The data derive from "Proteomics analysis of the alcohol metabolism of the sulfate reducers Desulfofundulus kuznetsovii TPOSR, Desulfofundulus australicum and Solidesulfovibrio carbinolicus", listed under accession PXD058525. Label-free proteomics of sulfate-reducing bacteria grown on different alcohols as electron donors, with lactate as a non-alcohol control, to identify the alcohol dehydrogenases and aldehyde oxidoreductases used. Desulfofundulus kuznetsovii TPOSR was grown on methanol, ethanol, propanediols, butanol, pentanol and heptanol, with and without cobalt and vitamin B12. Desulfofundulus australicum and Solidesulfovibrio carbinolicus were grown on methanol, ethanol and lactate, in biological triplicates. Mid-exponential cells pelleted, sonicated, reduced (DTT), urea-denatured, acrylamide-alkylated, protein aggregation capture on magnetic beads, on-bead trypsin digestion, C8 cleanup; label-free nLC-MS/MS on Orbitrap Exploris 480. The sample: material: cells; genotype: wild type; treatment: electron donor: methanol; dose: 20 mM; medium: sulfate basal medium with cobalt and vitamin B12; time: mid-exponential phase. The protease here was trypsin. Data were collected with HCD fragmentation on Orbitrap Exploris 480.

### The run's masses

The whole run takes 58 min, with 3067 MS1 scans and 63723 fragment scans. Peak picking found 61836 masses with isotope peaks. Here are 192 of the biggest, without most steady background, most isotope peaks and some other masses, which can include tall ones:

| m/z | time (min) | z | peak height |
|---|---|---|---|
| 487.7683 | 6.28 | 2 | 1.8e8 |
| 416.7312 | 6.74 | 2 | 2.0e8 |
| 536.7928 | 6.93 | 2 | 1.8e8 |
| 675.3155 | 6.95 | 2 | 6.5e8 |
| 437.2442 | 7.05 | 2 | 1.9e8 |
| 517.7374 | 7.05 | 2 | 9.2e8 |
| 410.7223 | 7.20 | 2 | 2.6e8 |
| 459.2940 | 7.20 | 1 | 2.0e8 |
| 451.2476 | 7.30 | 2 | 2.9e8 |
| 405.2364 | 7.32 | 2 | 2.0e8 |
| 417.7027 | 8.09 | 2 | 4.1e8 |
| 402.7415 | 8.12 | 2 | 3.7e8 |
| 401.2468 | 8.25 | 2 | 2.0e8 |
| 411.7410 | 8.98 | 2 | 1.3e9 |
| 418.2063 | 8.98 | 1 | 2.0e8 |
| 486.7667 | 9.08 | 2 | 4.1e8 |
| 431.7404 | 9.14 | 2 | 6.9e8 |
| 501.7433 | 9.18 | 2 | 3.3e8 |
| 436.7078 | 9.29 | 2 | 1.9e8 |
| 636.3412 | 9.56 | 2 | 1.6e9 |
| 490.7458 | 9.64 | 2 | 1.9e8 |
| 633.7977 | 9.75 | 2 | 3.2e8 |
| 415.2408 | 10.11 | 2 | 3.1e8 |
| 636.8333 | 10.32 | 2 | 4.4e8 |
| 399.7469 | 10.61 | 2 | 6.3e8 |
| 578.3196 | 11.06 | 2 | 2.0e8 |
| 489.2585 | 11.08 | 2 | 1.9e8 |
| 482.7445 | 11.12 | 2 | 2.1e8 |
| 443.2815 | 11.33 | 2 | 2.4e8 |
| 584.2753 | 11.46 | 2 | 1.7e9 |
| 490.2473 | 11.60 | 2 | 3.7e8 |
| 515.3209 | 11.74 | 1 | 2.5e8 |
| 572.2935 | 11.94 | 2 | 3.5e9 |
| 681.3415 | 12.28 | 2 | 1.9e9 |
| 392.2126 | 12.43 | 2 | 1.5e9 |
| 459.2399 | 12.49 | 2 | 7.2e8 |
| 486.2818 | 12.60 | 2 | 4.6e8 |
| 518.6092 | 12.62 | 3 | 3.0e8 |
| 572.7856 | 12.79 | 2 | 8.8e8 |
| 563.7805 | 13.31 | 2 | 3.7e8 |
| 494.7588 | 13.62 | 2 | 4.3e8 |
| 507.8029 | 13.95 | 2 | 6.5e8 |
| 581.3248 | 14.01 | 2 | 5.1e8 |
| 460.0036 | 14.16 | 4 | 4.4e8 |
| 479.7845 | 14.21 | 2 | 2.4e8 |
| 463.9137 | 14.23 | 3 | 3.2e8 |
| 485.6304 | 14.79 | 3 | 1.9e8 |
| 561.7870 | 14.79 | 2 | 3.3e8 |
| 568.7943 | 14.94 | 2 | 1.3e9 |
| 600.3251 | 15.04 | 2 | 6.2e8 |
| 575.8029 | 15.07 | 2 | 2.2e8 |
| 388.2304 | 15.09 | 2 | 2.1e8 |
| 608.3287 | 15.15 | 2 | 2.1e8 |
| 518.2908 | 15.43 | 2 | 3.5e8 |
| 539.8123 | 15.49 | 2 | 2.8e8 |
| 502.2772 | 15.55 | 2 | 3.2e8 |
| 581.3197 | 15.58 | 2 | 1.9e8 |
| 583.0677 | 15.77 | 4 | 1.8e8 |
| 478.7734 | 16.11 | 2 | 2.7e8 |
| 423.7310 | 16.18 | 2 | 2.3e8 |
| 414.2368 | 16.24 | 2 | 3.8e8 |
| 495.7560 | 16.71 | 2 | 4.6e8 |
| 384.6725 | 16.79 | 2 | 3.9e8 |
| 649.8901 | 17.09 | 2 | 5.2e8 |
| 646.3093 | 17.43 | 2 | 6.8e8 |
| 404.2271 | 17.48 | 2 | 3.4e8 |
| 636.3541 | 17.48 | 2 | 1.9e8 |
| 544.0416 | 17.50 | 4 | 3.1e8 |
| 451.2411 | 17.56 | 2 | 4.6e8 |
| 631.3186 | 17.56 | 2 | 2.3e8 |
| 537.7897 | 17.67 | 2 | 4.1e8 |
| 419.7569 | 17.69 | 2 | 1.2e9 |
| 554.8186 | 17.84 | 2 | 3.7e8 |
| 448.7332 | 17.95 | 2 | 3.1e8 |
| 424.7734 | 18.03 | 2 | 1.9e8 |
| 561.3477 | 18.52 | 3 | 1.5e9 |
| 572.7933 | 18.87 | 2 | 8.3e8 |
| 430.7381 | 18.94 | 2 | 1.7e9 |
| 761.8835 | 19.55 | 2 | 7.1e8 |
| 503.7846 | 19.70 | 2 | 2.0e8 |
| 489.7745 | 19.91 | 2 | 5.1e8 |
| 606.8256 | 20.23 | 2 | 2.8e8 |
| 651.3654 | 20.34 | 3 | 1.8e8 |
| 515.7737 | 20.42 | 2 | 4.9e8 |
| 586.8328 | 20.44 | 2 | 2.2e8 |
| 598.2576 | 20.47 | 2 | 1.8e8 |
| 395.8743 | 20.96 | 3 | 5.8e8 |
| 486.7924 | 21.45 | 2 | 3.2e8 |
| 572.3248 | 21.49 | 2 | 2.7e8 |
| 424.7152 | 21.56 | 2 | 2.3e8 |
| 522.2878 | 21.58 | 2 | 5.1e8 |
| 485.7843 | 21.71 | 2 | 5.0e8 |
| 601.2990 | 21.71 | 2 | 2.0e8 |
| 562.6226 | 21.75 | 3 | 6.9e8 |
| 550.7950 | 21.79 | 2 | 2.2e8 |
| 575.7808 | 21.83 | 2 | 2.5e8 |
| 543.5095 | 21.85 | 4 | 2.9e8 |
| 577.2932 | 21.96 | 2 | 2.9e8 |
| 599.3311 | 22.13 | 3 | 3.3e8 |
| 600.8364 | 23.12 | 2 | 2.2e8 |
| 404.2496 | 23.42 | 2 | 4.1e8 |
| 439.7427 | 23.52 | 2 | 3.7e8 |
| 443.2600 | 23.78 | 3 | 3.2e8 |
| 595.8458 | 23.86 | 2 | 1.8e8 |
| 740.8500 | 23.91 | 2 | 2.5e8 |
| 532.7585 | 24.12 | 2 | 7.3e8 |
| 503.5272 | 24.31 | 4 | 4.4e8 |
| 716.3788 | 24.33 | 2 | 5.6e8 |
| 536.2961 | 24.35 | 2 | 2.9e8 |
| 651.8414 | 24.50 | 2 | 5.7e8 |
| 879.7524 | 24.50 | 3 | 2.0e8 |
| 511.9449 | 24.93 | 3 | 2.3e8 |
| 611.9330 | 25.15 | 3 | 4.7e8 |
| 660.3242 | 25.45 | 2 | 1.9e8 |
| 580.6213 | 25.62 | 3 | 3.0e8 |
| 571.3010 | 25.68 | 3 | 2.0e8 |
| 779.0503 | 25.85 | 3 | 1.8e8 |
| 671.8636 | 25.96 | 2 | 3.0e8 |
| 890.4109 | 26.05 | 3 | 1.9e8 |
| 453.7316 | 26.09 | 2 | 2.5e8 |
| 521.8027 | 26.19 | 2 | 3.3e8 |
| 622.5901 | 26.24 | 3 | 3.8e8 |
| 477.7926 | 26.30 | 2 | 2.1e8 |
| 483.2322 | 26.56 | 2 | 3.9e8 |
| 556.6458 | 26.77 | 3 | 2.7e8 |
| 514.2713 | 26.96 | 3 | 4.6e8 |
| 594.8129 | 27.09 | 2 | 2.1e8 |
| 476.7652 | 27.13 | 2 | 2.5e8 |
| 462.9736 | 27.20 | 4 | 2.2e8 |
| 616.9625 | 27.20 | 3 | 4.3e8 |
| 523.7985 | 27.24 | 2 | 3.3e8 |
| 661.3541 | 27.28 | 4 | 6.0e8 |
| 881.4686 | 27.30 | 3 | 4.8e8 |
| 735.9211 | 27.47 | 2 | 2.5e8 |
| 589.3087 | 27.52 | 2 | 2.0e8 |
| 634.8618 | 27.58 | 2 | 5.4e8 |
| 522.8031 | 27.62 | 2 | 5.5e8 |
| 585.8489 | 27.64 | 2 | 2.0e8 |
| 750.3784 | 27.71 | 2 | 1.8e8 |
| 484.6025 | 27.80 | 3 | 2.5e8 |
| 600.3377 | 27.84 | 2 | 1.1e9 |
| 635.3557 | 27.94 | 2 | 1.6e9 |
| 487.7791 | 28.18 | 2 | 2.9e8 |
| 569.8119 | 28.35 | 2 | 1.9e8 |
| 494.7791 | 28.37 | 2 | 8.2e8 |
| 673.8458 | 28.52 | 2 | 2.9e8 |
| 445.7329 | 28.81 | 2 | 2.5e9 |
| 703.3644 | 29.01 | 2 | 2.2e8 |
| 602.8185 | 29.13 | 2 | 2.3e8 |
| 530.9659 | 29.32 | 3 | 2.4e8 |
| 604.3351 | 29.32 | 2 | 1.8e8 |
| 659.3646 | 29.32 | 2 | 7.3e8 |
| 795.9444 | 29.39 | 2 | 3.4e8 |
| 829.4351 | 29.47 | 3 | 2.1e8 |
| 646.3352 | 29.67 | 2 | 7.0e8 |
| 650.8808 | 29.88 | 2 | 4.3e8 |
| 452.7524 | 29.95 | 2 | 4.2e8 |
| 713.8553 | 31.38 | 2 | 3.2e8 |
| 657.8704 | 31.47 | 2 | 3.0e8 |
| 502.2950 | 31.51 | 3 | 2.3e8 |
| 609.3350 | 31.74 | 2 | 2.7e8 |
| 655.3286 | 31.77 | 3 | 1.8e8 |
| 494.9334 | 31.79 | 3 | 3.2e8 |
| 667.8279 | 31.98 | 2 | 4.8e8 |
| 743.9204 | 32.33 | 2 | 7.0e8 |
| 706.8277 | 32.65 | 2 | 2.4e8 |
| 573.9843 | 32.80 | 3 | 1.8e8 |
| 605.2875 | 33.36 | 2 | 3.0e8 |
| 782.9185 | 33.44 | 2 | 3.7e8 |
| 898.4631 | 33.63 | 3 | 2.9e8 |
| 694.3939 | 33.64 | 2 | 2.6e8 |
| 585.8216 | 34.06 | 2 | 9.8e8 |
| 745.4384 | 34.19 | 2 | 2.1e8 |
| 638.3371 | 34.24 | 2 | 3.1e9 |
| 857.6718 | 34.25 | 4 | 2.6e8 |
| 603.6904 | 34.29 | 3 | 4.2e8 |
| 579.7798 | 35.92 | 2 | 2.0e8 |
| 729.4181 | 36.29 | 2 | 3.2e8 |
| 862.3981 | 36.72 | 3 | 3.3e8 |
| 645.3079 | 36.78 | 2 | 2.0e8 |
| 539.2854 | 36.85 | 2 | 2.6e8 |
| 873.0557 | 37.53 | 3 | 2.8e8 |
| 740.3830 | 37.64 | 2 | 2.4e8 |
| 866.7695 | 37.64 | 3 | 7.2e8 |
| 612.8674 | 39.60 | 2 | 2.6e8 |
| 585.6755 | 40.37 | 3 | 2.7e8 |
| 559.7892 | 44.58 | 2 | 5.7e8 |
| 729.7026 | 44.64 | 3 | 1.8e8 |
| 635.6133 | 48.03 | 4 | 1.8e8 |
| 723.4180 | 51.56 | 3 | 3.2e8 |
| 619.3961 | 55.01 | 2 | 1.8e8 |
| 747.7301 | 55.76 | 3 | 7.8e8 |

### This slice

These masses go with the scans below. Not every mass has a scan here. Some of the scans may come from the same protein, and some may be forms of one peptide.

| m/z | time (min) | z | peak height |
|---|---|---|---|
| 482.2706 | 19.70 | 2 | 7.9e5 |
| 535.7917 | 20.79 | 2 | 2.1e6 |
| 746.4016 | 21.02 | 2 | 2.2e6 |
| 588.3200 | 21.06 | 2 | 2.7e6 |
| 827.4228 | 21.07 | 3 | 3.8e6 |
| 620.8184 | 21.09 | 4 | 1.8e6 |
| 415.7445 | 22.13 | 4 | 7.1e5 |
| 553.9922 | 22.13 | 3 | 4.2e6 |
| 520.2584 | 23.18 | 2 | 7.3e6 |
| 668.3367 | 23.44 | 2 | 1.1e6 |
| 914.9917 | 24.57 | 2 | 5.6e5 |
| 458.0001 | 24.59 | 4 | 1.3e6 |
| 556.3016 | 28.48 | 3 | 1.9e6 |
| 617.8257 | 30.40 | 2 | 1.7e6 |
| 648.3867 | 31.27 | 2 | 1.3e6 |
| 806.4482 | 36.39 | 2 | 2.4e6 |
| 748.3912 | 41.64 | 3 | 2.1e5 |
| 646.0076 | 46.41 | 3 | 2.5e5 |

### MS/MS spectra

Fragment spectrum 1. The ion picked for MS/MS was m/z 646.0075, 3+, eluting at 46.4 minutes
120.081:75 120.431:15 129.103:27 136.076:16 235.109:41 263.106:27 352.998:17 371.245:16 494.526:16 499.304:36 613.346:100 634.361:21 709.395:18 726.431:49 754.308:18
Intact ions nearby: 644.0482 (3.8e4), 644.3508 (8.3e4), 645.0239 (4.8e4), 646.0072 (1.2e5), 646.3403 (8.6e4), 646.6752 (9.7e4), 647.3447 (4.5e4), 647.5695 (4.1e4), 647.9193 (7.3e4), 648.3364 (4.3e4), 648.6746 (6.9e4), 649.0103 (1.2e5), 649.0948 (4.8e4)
Candidate peptides:
  DFGFEGTPVFLINGAPVR [0.90]
Source protein: Disulfide bond formation protein DsbA (C3Y92_11115, A0A4P6HKT8, Solidesulfovibrio carbinolicus)
Fragment ions: {"371.245": "y3", "499.304": "y5", "613.346": "y6", "726.431": "y7", "263.106": "b2", "754.308": "b7", "709.395": "y7-NH3", "235.109": "a2", "120.081": "immonium F"}

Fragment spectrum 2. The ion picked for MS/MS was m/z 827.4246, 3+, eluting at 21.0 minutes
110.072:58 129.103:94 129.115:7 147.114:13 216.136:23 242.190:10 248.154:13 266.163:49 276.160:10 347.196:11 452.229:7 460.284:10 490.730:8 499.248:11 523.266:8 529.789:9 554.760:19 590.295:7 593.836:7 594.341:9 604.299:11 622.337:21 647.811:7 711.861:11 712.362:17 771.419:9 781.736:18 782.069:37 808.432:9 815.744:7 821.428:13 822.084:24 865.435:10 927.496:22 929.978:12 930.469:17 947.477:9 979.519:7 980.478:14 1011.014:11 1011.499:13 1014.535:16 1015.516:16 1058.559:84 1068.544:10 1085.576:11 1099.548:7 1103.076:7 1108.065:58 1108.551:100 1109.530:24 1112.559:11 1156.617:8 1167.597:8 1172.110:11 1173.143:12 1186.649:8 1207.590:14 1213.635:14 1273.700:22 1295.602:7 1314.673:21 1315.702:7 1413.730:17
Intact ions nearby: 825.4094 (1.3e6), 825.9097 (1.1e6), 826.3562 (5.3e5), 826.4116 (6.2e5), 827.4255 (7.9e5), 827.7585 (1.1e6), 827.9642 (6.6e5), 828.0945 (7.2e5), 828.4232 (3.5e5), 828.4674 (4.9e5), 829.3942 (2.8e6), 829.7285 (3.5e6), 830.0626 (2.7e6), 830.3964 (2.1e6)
Candidate peptides:
  HKGEAVGADDQVSKPEMLQLAEK [0.99]
Source protein: Chemotaxis protein CheV (C3Y92_12830, A0A4V0YQZ9, Solidesulfovibrio carbinolicus)
Fragment ions: {"147.114": "y1", "276.160": "y2", "347.196": "y3", "460.284": "y4", "1058.559": "y9", "529.789": "y9++", "1186.649": "y10", "593.836": "y10++", "1273.700": "y11", "808.432": "y14++", "929.978": "y17++", "979.519": "y18++", "1108.065": "y21++", "1172.110": "y22++", "266.163": "b2", "452.229": "b4", "523.266": "b5", "622.337": "b6", "865.435": "b9", "490.730": "b10++", "554.760": "b11++", "1207.590": "b12", "604.299": "b12++", "647.811": "b13++", "711.861": "b14++", "1011.014": "b19++", "1103.076": "b21++", "1167.597": "b22++", "129.103": "y1-H2O", "1099.548": "y21-NH3++", "248.154": "b2-H2O", "594.341": "a6", "821.428": "p-H2O+++", "216.136": "int(SK)", "110.072": "immonium H", "712.362": "b14++ M+1"}

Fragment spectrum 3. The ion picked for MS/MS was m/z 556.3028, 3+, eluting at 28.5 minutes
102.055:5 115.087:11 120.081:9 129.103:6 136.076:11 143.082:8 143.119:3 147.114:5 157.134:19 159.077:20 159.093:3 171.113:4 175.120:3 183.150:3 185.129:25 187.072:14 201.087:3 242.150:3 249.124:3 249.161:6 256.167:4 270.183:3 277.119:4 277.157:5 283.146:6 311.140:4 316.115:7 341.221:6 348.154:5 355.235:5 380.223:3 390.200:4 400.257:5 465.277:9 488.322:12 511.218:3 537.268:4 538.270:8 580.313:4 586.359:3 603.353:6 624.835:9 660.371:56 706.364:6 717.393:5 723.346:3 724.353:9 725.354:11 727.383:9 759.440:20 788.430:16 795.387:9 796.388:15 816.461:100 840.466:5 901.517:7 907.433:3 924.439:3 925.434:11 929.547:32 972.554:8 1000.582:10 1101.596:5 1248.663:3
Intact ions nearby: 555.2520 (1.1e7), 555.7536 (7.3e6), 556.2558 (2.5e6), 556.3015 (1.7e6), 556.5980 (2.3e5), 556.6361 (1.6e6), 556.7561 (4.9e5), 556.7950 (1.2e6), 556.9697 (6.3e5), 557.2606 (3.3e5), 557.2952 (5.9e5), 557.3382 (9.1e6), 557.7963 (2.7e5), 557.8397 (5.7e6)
Candidate peptides:
  AALYFEAIAQQDAKK [0.99]
Source protein: Disulfide bond formation protein DsbA (C3Y92_11115, A0A4P6HKT8, Solidesulfovibrio carbinolicus)
Fragment ions: {"147.114": "y1", "717.393": "y6", "788.430": "y7", "901.517": "y8", "972.554": "y9", "1101.596": "y10", "1248.663": "y11", "624.835": "y11++", "706.364": "y12++", "143.082": "b2", "256.167": "b3", "129.103": "y1-H2O", "115.087": "a2", "102.055": "immonium E", "120.081": "immonium F", "136.076": "immonium Y"}

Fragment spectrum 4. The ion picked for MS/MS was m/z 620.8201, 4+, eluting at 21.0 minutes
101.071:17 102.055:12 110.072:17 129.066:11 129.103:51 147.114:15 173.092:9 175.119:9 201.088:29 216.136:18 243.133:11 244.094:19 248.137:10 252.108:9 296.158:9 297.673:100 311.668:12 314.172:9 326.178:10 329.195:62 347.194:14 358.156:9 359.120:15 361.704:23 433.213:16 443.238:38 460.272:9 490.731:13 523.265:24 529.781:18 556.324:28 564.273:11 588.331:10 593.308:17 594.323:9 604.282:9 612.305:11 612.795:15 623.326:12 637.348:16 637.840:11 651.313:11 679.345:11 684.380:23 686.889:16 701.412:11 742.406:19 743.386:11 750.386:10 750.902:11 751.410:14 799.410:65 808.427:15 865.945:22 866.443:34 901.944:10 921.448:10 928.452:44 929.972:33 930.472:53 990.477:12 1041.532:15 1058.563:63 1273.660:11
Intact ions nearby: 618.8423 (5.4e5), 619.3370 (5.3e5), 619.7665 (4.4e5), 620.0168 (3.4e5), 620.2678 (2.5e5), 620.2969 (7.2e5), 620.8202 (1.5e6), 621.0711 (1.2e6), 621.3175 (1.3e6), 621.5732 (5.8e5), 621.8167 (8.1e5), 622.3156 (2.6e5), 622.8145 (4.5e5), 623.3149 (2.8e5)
The same neutral mass as scan 2, in a different charge state and at about the same time. The peaks in common include that scan's b10++, y1, y3, y4, y9, y9++, y14++ and y17++.
Candidate peptides:
  HKGEAVGADDQVSKPEMLQLAEK [0.99]
Source protein: Chemotaxis protein CheV (C3Y92_12830, A0A4V0YQZ9, Solidesulfovibrio carbinolicus)
Fragment ions: {"147.114": "y1", "347.194": "y3", "460.272": "y4", "588.331": "y5", "701.412": "y6", "1058.563": "y9", "529.781": "y9++", "1273.660": "y11", "637.348": "y11++", "686.889": "y12++", "750.902": "y13++", "808.427": "y14++", "865.945": "y15++", "929.972": "y17++", "523.265": "b5", "311.668": "b6++", "679.345": "b7", "750.386": "b8", "433.213": "b9++", "490.731": "b10++", "604.282": "b12++", "129.103": "y1-H2O", "684.380": "y6-NH3", "1041.532": "y9-NH3", "742.406": "y13-NH3++", "799.410": "y14-H2O++", "921.448": "y17-NH3++", "244.094": "int(GAD)", "359.120": "int(DDQ)", "101.071": "immonium Q", "102.055": "immonium E", "110.072": "immonium H", "751.410": "y13++ M+1", "866.443": "y15++ M+1", "930.472": "y17++ M+1"}
Looks chimeric with: EALEDQLNPGR, charge 2, m/z 621.31; its peaks: y1 175.119, b2 201.088, b3 314.172, y3 329.195, y4 443.238, y5 556.324, y8 928.452

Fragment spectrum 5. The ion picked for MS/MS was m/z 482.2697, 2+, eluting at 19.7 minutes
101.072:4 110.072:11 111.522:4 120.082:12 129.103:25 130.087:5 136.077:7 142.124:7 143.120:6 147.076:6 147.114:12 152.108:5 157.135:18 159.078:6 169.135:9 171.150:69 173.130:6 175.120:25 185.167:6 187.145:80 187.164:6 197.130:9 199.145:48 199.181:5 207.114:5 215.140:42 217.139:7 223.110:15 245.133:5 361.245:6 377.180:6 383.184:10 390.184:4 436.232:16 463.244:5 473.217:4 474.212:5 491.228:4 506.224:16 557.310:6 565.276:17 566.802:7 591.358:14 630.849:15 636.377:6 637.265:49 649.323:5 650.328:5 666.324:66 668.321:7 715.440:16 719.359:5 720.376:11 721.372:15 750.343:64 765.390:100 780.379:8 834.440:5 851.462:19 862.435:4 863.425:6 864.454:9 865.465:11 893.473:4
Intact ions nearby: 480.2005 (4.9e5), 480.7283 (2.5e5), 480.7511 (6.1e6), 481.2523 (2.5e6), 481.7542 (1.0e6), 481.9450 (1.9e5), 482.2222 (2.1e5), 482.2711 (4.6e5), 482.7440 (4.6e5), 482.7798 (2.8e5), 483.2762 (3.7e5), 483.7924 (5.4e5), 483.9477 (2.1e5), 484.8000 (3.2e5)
Candidate peptides:
  VVVTEFNR [0.95]
Source protein: Chemotaxis protein CheV (C3Y92_12830, A0A4V0YQZ9, Solidesulfovibrio carbinolicus)
Fragment ions: {"175.120": "y1", "436.232": "y3", "565.276": "y4", "666.324": "y5", "765.390": "y6", "864.454": "y7", "199.145": "b2", "171.150": "a2", "120.082": "immonium F"}

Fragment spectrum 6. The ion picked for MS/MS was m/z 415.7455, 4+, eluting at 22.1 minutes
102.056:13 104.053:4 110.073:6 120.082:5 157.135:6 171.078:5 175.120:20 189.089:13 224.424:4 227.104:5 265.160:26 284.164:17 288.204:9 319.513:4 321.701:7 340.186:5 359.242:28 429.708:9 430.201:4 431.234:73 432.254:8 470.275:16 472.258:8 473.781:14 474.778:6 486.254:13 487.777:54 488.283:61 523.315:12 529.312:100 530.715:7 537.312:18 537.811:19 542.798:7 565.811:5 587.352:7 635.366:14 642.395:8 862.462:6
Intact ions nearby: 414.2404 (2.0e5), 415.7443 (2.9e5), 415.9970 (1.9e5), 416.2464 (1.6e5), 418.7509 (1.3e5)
Candidate peptides:
  VLREHPEIVVEAIR [0.99]
Source protein: Disulfide bond formation protein DsbA (C3Y92_11115, A0A4P6HKT8, Solidesulfovibrio carbinolicus)
Fragment ions: {"175.120": "y1", "288.204": "y2", "359.242": "y3", "488.283": "y4", "587.352": "y5", "635.366": "b5", "431.234": "b7++", "487.777": "b8++", "537.312": "b9++", "470.275": "y4-H2O", "227.104": "int(PE)", "340.186": "int(PEI)", "102.056": "immonium E", "110.073": "immonium H", "537.811": "b9++ M+1"}

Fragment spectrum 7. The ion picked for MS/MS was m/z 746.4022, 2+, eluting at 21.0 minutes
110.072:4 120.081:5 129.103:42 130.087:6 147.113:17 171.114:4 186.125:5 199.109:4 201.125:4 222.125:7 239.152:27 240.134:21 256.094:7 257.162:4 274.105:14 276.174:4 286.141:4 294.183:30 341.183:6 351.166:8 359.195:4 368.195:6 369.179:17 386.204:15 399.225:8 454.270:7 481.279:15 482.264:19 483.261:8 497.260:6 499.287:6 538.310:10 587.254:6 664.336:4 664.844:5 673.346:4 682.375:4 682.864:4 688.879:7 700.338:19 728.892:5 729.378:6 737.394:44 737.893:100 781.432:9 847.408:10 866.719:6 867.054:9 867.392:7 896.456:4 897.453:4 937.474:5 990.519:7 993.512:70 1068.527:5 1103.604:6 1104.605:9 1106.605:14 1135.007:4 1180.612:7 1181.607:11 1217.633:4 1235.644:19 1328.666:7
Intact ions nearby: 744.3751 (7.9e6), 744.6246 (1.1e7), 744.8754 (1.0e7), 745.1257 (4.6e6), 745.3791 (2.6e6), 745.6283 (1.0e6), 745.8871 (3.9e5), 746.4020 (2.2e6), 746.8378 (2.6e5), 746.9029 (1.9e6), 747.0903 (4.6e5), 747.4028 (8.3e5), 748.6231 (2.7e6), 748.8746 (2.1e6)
Candidate peptides:
  QKELPDKDMIFK [0.99]
Source protein: Chemotaxis protein CheV (C3Y92_12830, A0A4V0YQZ9, Solidesulfovibrio carbinolicus)
Fragment ions: {"147.113": "y1", "294.183": "y2", "538.310": "y4", "781.432": "y6", "896.456": "y7", "993.512": "y8", "497.260": "y8++", "1106.605": "y9", "1235.644": "y10", "682.375": "y11++", "257.162": "b2", "386.204": "b3", "499.287": "b4", "673.346": "b11++", "129.103": "y1-H2O", "130.087": "y1-NH3", "276.174": "y2-H2O", "1217.633": "y10-H2O", "239.152": "b2-H2O", "240.134": "b2-NH3", "368.195": "b3-H2O", "369.179": "b3-NH3", "481.279": "b4-H2O", "482.264": "b4-NH3", "937.474": "b8-NH3", "1180.612": "b10-H2O", "1181.607": "b10-NH3", "1328.666": "b11-NH3", "664.336": "b11-H2O++", "664.844": "b11-NH3++", "737.394": "p-H2O++", "737.893": "p-NH3++", "341.183": "int(PDK)", "454.270": "int(LPDK)", "587.254": "int(PDKDM)", "700.338": "int(PDKDMI)", "120.081": "immonium F", "897.453": "y7 M+1"}

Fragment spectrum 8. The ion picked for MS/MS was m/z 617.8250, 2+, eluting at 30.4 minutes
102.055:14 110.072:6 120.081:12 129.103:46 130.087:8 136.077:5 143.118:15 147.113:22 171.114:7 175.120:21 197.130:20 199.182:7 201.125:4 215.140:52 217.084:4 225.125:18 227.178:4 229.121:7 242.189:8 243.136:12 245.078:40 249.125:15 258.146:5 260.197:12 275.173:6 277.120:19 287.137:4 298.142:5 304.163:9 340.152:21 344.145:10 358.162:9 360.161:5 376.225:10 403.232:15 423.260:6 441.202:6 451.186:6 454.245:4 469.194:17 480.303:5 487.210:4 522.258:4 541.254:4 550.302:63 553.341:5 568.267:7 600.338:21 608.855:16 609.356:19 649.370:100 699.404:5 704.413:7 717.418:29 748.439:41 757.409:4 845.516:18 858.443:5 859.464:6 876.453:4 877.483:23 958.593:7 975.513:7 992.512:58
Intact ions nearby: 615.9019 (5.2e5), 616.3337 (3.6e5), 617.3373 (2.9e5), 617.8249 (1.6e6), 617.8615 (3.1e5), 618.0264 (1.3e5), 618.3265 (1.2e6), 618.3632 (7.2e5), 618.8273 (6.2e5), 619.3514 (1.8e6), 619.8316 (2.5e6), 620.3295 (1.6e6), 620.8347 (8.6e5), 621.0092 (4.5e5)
Candidate peptides:
  ELDEVVFVER [0.99]
Source protein: Chemotaxis protein CheV (C3Y92_12830, A0A4V0YQZ9, Solidesulfovibrio carbinolicus)
Fragment ions: {"175.120": "y1", "304.163": "y2", "403.232": "y3", "550.302": "y4", "649.370": "y5", "748.439": "y6", "877.483": "y7", "992.512": "y8", "243.136": "b2", "358.162": "b3", "487.210": "b4", "287.137": "y2-NH3", "859.464": "y7-H2O", "225.125": "b2-H2O", "340.152": "b3-H2O", "469.194": "b4-H2O", "568.267": "b5-H2O", "102.055": "a1", "215.140": "a2", "201.125": "int(LD-CO)", "217.084": "int(DE-CO)", "229.121": "int(LD)", "245.078": "int(DE)", "344.145": "int(DEV)", "120.081": "immonium F"}

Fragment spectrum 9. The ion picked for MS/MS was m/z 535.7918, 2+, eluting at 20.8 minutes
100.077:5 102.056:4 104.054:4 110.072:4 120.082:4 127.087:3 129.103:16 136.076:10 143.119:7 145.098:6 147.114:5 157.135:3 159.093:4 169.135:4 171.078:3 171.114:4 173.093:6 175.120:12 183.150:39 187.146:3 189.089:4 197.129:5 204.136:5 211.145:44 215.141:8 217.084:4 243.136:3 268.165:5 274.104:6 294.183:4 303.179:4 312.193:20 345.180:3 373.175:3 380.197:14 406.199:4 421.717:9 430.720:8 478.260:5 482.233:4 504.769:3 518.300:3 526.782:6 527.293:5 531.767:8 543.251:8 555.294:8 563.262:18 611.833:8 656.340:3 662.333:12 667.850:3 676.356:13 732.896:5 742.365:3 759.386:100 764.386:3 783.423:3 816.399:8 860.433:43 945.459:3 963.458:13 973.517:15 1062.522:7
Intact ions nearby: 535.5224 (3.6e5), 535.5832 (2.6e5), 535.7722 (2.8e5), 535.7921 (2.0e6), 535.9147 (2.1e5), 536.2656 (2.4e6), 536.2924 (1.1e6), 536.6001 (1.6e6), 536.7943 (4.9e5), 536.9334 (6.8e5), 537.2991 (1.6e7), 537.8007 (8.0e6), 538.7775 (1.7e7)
Candidate peptides:
  PLTPVMEAGR [0.99]
Source protein: Disulfide bond formation protein DsbA (C3Y92_11115, A0A4P6HKT8, Solidesulfovibrio carbinolicus)
Fragment ions: {"175.120": "y1", "303.179": "y3", "563.262": "y5", "662.333": "y6", "759.386": "y7", "380.197": "y7++", "860.433": "y8", "430.720": "y8++", "973.517": "y9", "211.145": "b2", "312.193": "b3", "742.365": "y7-NH3", "421.717": "y8-H2O++", "478.260": "y9-H2O++", "294.183": "b3-H2O", "183.150": "a2", "526.782": "p-H2O++", "169.135": "int(PV-CO)", "187.146": "int(LT-CO)", "197.129": "int(PV)", "215.141": "int(LT)", "102.056": "immonium E", "104.054": "immonium M"}

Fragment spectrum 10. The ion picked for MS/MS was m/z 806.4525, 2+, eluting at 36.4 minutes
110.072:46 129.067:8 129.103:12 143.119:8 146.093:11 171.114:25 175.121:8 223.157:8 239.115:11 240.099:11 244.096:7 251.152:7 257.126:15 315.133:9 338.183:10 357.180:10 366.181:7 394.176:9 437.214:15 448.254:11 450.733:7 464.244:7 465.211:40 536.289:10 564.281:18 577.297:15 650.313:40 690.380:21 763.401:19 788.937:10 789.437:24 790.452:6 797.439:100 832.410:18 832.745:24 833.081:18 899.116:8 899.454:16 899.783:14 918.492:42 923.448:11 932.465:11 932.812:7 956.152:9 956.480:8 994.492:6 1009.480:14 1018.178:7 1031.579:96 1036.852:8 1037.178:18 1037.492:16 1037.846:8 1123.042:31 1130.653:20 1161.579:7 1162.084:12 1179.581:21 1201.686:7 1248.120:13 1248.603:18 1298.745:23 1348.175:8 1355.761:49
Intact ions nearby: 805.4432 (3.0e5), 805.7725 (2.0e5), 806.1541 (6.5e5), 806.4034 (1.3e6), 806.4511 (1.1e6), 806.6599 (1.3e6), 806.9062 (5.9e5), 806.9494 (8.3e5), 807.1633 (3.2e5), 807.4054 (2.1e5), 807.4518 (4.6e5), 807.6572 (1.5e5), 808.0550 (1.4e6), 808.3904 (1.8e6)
Candidate peptides:
  QQGPAVLEVIETTAR [0.90]
Source protein: Disulfide bond formation protein DsbA (C3Y92_11115, A0A4P6HKT8, Solidesulfovibrio carbinolicus)
Fragment ions: {"175.121": "y1", "448.254": "y4", "577.297": "y5", "690.380": "y6", "918.492": "y8", "1031.579": "y9", "1130.653": "y10", "1201.686": "y11", "1298.745": "y12", "1355.761": "y13", "257.126": "b2", "239.115": "b2-H2O", "240.099": "b2-NH3", "394.176": "b4-NH3", "465.211": "b5-NH3", "564.281": "b6-NH3", "797.439": "p-H2O++", "143.119": "int(AV-CO)", "171.114": "int(AV)"}

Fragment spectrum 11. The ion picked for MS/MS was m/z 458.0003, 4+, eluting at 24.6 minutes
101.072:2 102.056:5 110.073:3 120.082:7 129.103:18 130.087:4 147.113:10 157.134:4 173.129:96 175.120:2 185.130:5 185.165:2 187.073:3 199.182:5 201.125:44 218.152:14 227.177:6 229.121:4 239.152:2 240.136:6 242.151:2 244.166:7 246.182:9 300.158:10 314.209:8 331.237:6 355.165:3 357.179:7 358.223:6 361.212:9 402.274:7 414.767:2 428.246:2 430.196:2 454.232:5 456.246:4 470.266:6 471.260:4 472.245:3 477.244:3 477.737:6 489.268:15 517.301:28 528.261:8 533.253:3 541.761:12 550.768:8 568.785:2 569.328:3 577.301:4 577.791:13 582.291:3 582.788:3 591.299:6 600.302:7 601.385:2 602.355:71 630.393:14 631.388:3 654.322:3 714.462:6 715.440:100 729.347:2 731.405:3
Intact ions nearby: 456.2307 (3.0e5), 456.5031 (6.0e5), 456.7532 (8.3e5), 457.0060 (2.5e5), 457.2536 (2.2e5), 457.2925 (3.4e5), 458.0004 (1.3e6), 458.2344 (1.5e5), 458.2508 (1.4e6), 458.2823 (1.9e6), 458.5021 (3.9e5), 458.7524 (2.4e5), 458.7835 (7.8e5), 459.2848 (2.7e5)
Candidate peptides:
  QKDVAEKGDEVLDAIAK [0.99]
Source protein: Disulfide bond formation protein DsbA (C3Y92_11115, A0A4P6HKT8, Solidesulfovibrio carbinolicus)
Fragment ions: {"147.113": "y1", "218.152": "y2", "331.237": "y3", "402.274": "y4", "517.301": "y5", "471.260": "b4", "550.768": "b10++", "600.302": "b11++", "129.103": "y1-H2O", "130.087": "y1-NH3", "201.125": "y2-NH3", "314.209": "y3-NH3", "239.152": "b2-H2O", "240.136": "b2-NH3", "120.082": "b2-H2O++", "355.165": "b3-NH3", "454.232": "b4-NH3", "477.244": "b9-H2O++", "477.737": "b9-NH3++", "541.761": "b10-H2O++", "591.299": "b11-H2O++", "101.072": "a1", "300.158": "int(VAE)", "430.196": "int(EKGD)", "102.056": "immonium E"}

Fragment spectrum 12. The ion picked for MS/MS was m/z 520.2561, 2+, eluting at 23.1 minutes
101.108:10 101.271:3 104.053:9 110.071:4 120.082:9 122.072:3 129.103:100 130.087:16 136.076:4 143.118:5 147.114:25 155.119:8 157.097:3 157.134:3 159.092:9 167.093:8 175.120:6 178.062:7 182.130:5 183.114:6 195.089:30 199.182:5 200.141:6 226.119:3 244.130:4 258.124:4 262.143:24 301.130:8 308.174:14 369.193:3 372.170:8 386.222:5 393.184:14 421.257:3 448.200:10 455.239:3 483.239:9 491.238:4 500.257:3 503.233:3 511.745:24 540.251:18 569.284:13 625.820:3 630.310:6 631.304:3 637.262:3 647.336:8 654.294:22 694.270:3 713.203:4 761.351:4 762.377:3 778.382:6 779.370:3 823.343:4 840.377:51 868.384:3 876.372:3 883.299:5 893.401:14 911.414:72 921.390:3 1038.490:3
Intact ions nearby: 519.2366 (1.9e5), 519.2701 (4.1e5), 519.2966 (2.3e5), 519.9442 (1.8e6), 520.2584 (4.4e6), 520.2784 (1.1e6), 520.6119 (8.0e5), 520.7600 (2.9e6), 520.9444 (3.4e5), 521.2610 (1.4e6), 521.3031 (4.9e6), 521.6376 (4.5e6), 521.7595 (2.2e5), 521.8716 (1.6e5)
Candidate peptides:
  KAWNFMDK [0.99]
Source protein: Disulfide bond formation protein DsbA (C3Y92_11115, A0A4P6HKT8, Solidesulfovibrio carbinolicus)
Fragment ions: {"147.114": "y1", "262.143": "y2", "393.184": "y3", "540.251": "y4", "654.294": "y5", "840.377": "y6", "911.414": "y7", "200.141": "b2", "386.222": "b3", "500.257": "b4", "647.336": "b5", "778.382": "b6", "893.401": "b7", "129.103": "y1-H2O", "130.087": "y1-NH3", "244.130": "y2-H2O", "637.262": "y5-NH3", "823.343": "y6-NH3", "182.130": "b2-H2O", "183.114": "b2-NH3", "369.193": "b3-NH3", "483.239": "b4-NH3", "630.310": "b5-NH3", "761.351": "b6-NH3", "876.372": "b7-NH3", "101.108": "a1", "511.745": "p-NH3++", "258.124": "int(AW)", "301.130": "int(WN)", "372.170": "int(AWN)", "448.200": "int(WNF)", "104.053": "immonium M", "120.082": "immonium F", "159.092": "immonium W"}

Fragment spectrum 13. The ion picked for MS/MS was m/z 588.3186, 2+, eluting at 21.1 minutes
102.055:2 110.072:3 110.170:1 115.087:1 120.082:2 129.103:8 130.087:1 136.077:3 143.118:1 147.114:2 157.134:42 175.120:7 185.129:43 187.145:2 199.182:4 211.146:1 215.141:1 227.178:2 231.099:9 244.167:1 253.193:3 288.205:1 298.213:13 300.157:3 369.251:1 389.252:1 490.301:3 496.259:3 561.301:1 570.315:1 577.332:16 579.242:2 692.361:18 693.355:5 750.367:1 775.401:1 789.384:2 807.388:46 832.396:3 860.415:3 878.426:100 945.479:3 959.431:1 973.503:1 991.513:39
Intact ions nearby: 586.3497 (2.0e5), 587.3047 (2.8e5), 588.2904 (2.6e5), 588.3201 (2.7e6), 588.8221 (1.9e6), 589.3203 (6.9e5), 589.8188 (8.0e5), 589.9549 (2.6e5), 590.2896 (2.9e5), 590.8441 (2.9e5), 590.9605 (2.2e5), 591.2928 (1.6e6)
Candidate peptides:
  ALIADDSTTIR [0.99]
Source protein: Chemotaxis protein CheV (C3Y92_12830, A0A4V0YQZ9, Solidesulfovibrio carbinolicus)
Fragment ions: {"175.120": "y1", "288.205": "y2", "389.252": "y3", "490.301": "y4", "577.332": "y5", "692.361": "y6", "807.388": "y7", "878.426": "y8", "991.513": "y9", "496.259": "y9++", "185.129": "b2", "298.213": "b3", "369.251": "b4", "789.384": "y7-H2O", "860.415": "y8-H2O", "973.503": "y9-H2O", "157.134": "a2", "187.145": "int(TI-CO)", "199.182": "int(LI-CO)", "215.141": "int(TI)", "227.178": "int(LI)", "300.157": "int(IAD)"}

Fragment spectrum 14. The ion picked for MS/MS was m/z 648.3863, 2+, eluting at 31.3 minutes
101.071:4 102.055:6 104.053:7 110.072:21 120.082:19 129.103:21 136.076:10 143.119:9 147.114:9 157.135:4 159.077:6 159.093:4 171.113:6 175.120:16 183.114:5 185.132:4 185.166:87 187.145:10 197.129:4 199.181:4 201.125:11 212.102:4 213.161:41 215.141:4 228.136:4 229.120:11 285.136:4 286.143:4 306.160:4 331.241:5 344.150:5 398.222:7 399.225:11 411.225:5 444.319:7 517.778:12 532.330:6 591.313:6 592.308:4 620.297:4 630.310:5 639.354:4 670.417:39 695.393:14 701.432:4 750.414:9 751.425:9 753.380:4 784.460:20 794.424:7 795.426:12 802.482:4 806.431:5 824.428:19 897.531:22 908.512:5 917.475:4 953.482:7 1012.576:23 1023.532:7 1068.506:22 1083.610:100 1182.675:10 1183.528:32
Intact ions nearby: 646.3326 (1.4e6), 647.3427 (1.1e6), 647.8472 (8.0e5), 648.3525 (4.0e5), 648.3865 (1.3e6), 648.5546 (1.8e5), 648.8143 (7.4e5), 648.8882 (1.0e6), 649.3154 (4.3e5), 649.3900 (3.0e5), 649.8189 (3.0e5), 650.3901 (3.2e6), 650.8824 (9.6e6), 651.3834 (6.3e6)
Candidate peptides:
  IVADLNPELALK [0.99]
Source protein: Chemotaxis protein CheV (C3Y92_12830, A0A4V0YQZ9, Solidesulfovibrio carbinolicus)
Fragment ions: {"147.114": "y1", "331.241": "y3", "444.319": "y4", "670.417": "y6", "784.460": "y7", "1012.576": "y9", "1083.610": "y10", "1182.675": "y11", "213.161": "b2", "399.225": "b4", "129.103": "y1-H2O", "185.166": "a2", "143.119": "int(VA-CO)", "171.113": "int(VA)", "201.125": "int(DL-CO)", "212.102": "int(NP)", "228.136": "int(LN)", "229.120": "int(DL)", "286.143": "int(VAD)", "411.225": "int(PELA)", "102.055": "immonium E"}

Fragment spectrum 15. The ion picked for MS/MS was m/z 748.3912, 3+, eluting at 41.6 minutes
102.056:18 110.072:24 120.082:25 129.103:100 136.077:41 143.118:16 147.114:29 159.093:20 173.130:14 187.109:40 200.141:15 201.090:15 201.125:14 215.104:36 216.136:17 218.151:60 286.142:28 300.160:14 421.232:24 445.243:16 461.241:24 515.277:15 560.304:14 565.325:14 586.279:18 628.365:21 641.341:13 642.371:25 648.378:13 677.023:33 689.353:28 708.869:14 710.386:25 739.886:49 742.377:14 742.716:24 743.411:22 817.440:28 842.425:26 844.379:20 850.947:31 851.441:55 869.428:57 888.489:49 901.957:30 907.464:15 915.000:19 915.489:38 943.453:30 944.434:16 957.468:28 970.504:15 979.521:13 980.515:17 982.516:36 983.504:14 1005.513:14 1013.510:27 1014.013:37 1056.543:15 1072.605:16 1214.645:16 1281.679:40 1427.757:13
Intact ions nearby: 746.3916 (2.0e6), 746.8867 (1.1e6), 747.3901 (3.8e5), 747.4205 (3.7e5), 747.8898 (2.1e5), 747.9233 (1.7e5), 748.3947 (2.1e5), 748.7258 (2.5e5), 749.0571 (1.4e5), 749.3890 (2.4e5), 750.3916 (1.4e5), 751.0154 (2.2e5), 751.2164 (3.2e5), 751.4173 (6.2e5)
Candidate peptides:
  DVAEKGDEVLDAIAKEVGADAK [0.99]
Source protein: Disulfide bond formation protein DsbA (C3Y92_11115, A0A4P6HKT8, Solidesulfovibrio carbinolicus)
Fragment ions: {"147.114": "y1", "218.151": "y2", "461.241": "y5", "560.304": "y6", "689.353": "y7", "817.440": "y8", "888.489": "y9", "1072.605": "y11", "850.947": "y17++", "915.000": "y18++", "979.521": "y19++", "677.023": "y20+++", "215.104": "b2", "286.142": "b3", "844.379": "b8", "943.453": "b9", "1056.543": "b10", "586.279": "b11++", "842.425": "b16++", "1013.510": "b20++", "129.103": "y1-H2O", "200.141": "y2-H2O", "201.125": "y2-NH3", "970.504": "y19-H2O++", "187.109": "a2", "742.377": "p-H2O+++", "742.716": "p-NH3+++", "300.160": "int(VAE)", "102.056": "immonium E", "851.441": "y17++ M+1", "1014.013": "b20++ M+1"}

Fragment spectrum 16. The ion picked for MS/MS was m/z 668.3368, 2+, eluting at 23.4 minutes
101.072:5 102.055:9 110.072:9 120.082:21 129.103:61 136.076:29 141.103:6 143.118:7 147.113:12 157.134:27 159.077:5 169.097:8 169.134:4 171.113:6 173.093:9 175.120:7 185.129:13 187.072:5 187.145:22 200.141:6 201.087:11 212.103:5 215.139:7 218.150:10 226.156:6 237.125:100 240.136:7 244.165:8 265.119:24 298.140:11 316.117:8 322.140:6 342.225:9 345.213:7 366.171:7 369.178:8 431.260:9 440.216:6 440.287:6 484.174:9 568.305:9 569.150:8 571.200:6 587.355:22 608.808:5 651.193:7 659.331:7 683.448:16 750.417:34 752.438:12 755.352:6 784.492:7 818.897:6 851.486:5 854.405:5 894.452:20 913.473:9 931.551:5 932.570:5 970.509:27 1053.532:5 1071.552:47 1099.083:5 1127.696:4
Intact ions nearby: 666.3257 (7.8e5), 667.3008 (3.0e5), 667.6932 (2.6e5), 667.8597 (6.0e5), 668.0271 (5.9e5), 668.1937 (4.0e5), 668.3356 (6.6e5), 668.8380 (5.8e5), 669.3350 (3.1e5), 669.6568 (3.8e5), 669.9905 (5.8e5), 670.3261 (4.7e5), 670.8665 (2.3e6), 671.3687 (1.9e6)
Candidate peptides:
  TYTGYYGVNVAK [0.99]
Source protein: Chemotaxis protein CheV (C3Y92_12830, A0A4V0YQZ9, Solidesulfovibrio carbinolicus)
Fragment ions: {"147.113": "y1", "218.150": "y2", "431.260": "y4", "587.355": "y6", "750.417": "y7", "913.473": "y8", "970.509": "y9", "1071.552": "y10", "265.119": "b2", "366.171": "b3", "129.103": "y1-H2O", "200.141": "y2-H2O", "1053.532": "y10-H2O", "608.808": "y11-H2O++", "237.125": "a2", "659.331": "p-H2O++", "143.118": "int(VA-CO)", "159.077": "int(TG)", "171.113": "int(VA)", "322.140": "int(YTG)", "136.076": "immonium Y"}

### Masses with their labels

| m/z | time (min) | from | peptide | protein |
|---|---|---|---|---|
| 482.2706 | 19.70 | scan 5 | VVVTEFNR | Chemotaxis protein CheV (A0A4V0YQZ9) |
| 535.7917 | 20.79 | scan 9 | PLTPVMEAGR | Disulfide bond formation protein DsbA (A0A4P6HKT8) |
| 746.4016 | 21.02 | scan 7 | QKELPDKDMIFK | Chemotaxis protein CheV (A0A4V0YQZ9) |
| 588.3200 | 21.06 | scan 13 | ALIADDSTTIR | Chemotaxis protein CheV (A0A4V0YQZ9) |
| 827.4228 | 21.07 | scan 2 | HKGEAVGADDQVSKPEMLQLAEK | Chemotaxis protein CheV (A0A4V0YQZ9) |
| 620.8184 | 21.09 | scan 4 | HKGEAVGADDQVSKPEMLQLAEK | Chemotaxis protein CheV (A0A4V0YQZ9) |
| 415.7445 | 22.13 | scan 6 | VLREHPEIVVEAIR | Disulfide bond formation protein DsbA (A0A4P6HKT8) |
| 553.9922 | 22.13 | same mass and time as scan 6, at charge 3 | VLREHPEIVVEAIR | Disulfide bond formation protein DsbA (A0A4P6HKT8) |
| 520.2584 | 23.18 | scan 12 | KAWNFMDK | Disulfide bond formation protein DsbA (A0A4P6HKT8) |
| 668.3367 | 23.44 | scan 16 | TYTGYYGVNVAK | Chemotaxis protein CheV (A0A4V0YQZ9) |
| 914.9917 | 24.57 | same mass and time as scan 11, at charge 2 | QKDVAEKGDEVLDAIAK | Disulfide bond formation protein DsbA (A0A4P6HKT8) |
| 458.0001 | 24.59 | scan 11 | QKDVAEKGDEVLDAIAK | Disulfide bond formation protein DsbA (A0A4P6HKT8) |
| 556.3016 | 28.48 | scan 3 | AALYFEAIAQQDAKK | Disulfide bond formation protein DsbA (A0A4P6HKT8) |
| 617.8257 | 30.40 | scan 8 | ELDEVVFVER | Chemotaxis protein CheV (A0A4V0YQZ9) |
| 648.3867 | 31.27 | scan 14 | IVADLNPELALK | Chemotaxis protein CheV (A0A4V0YQZ9) |
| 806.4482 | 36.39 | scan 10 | QQGPAVLEVIETTAR | Disulfide bond formation protein DsbA (A0A4P6HKT8) |
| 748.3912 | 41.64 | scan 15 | DVAEKGDEVLDAIAKEVGADAK | Disulfide bond formation protein DsbA (A0A4P6HKT8) |
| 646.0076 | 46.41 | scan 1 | DFGFEGTPVFLINGAPVR | Disulfide bond formation protein DsbA (A0A4P6HKT8) |

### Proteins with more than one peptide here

- Scans 1, 3, 6, 9, 10, 11, 12 and 15: 8 peptides of Disulfide bond formation protein DsbA (C3Y92_11115, A0A4P6HKT8, Solidesulfovibrio carbinolicus). These scans cover residues 32-60, 78-87, 144-165, 170-193 and 217-234 of its 259 residues.
- Scans 2, 4, 5, 7, 8, 13, 14 and 16: 7 peptides of Chemotaxis protein CheV (C3Y92_12830, A0A4V0YQZ9, Solidesulfovibrio carbinolicus). These scans cover residues 31-42, 95-102, 157-201 and 291-313 of its 326 residues.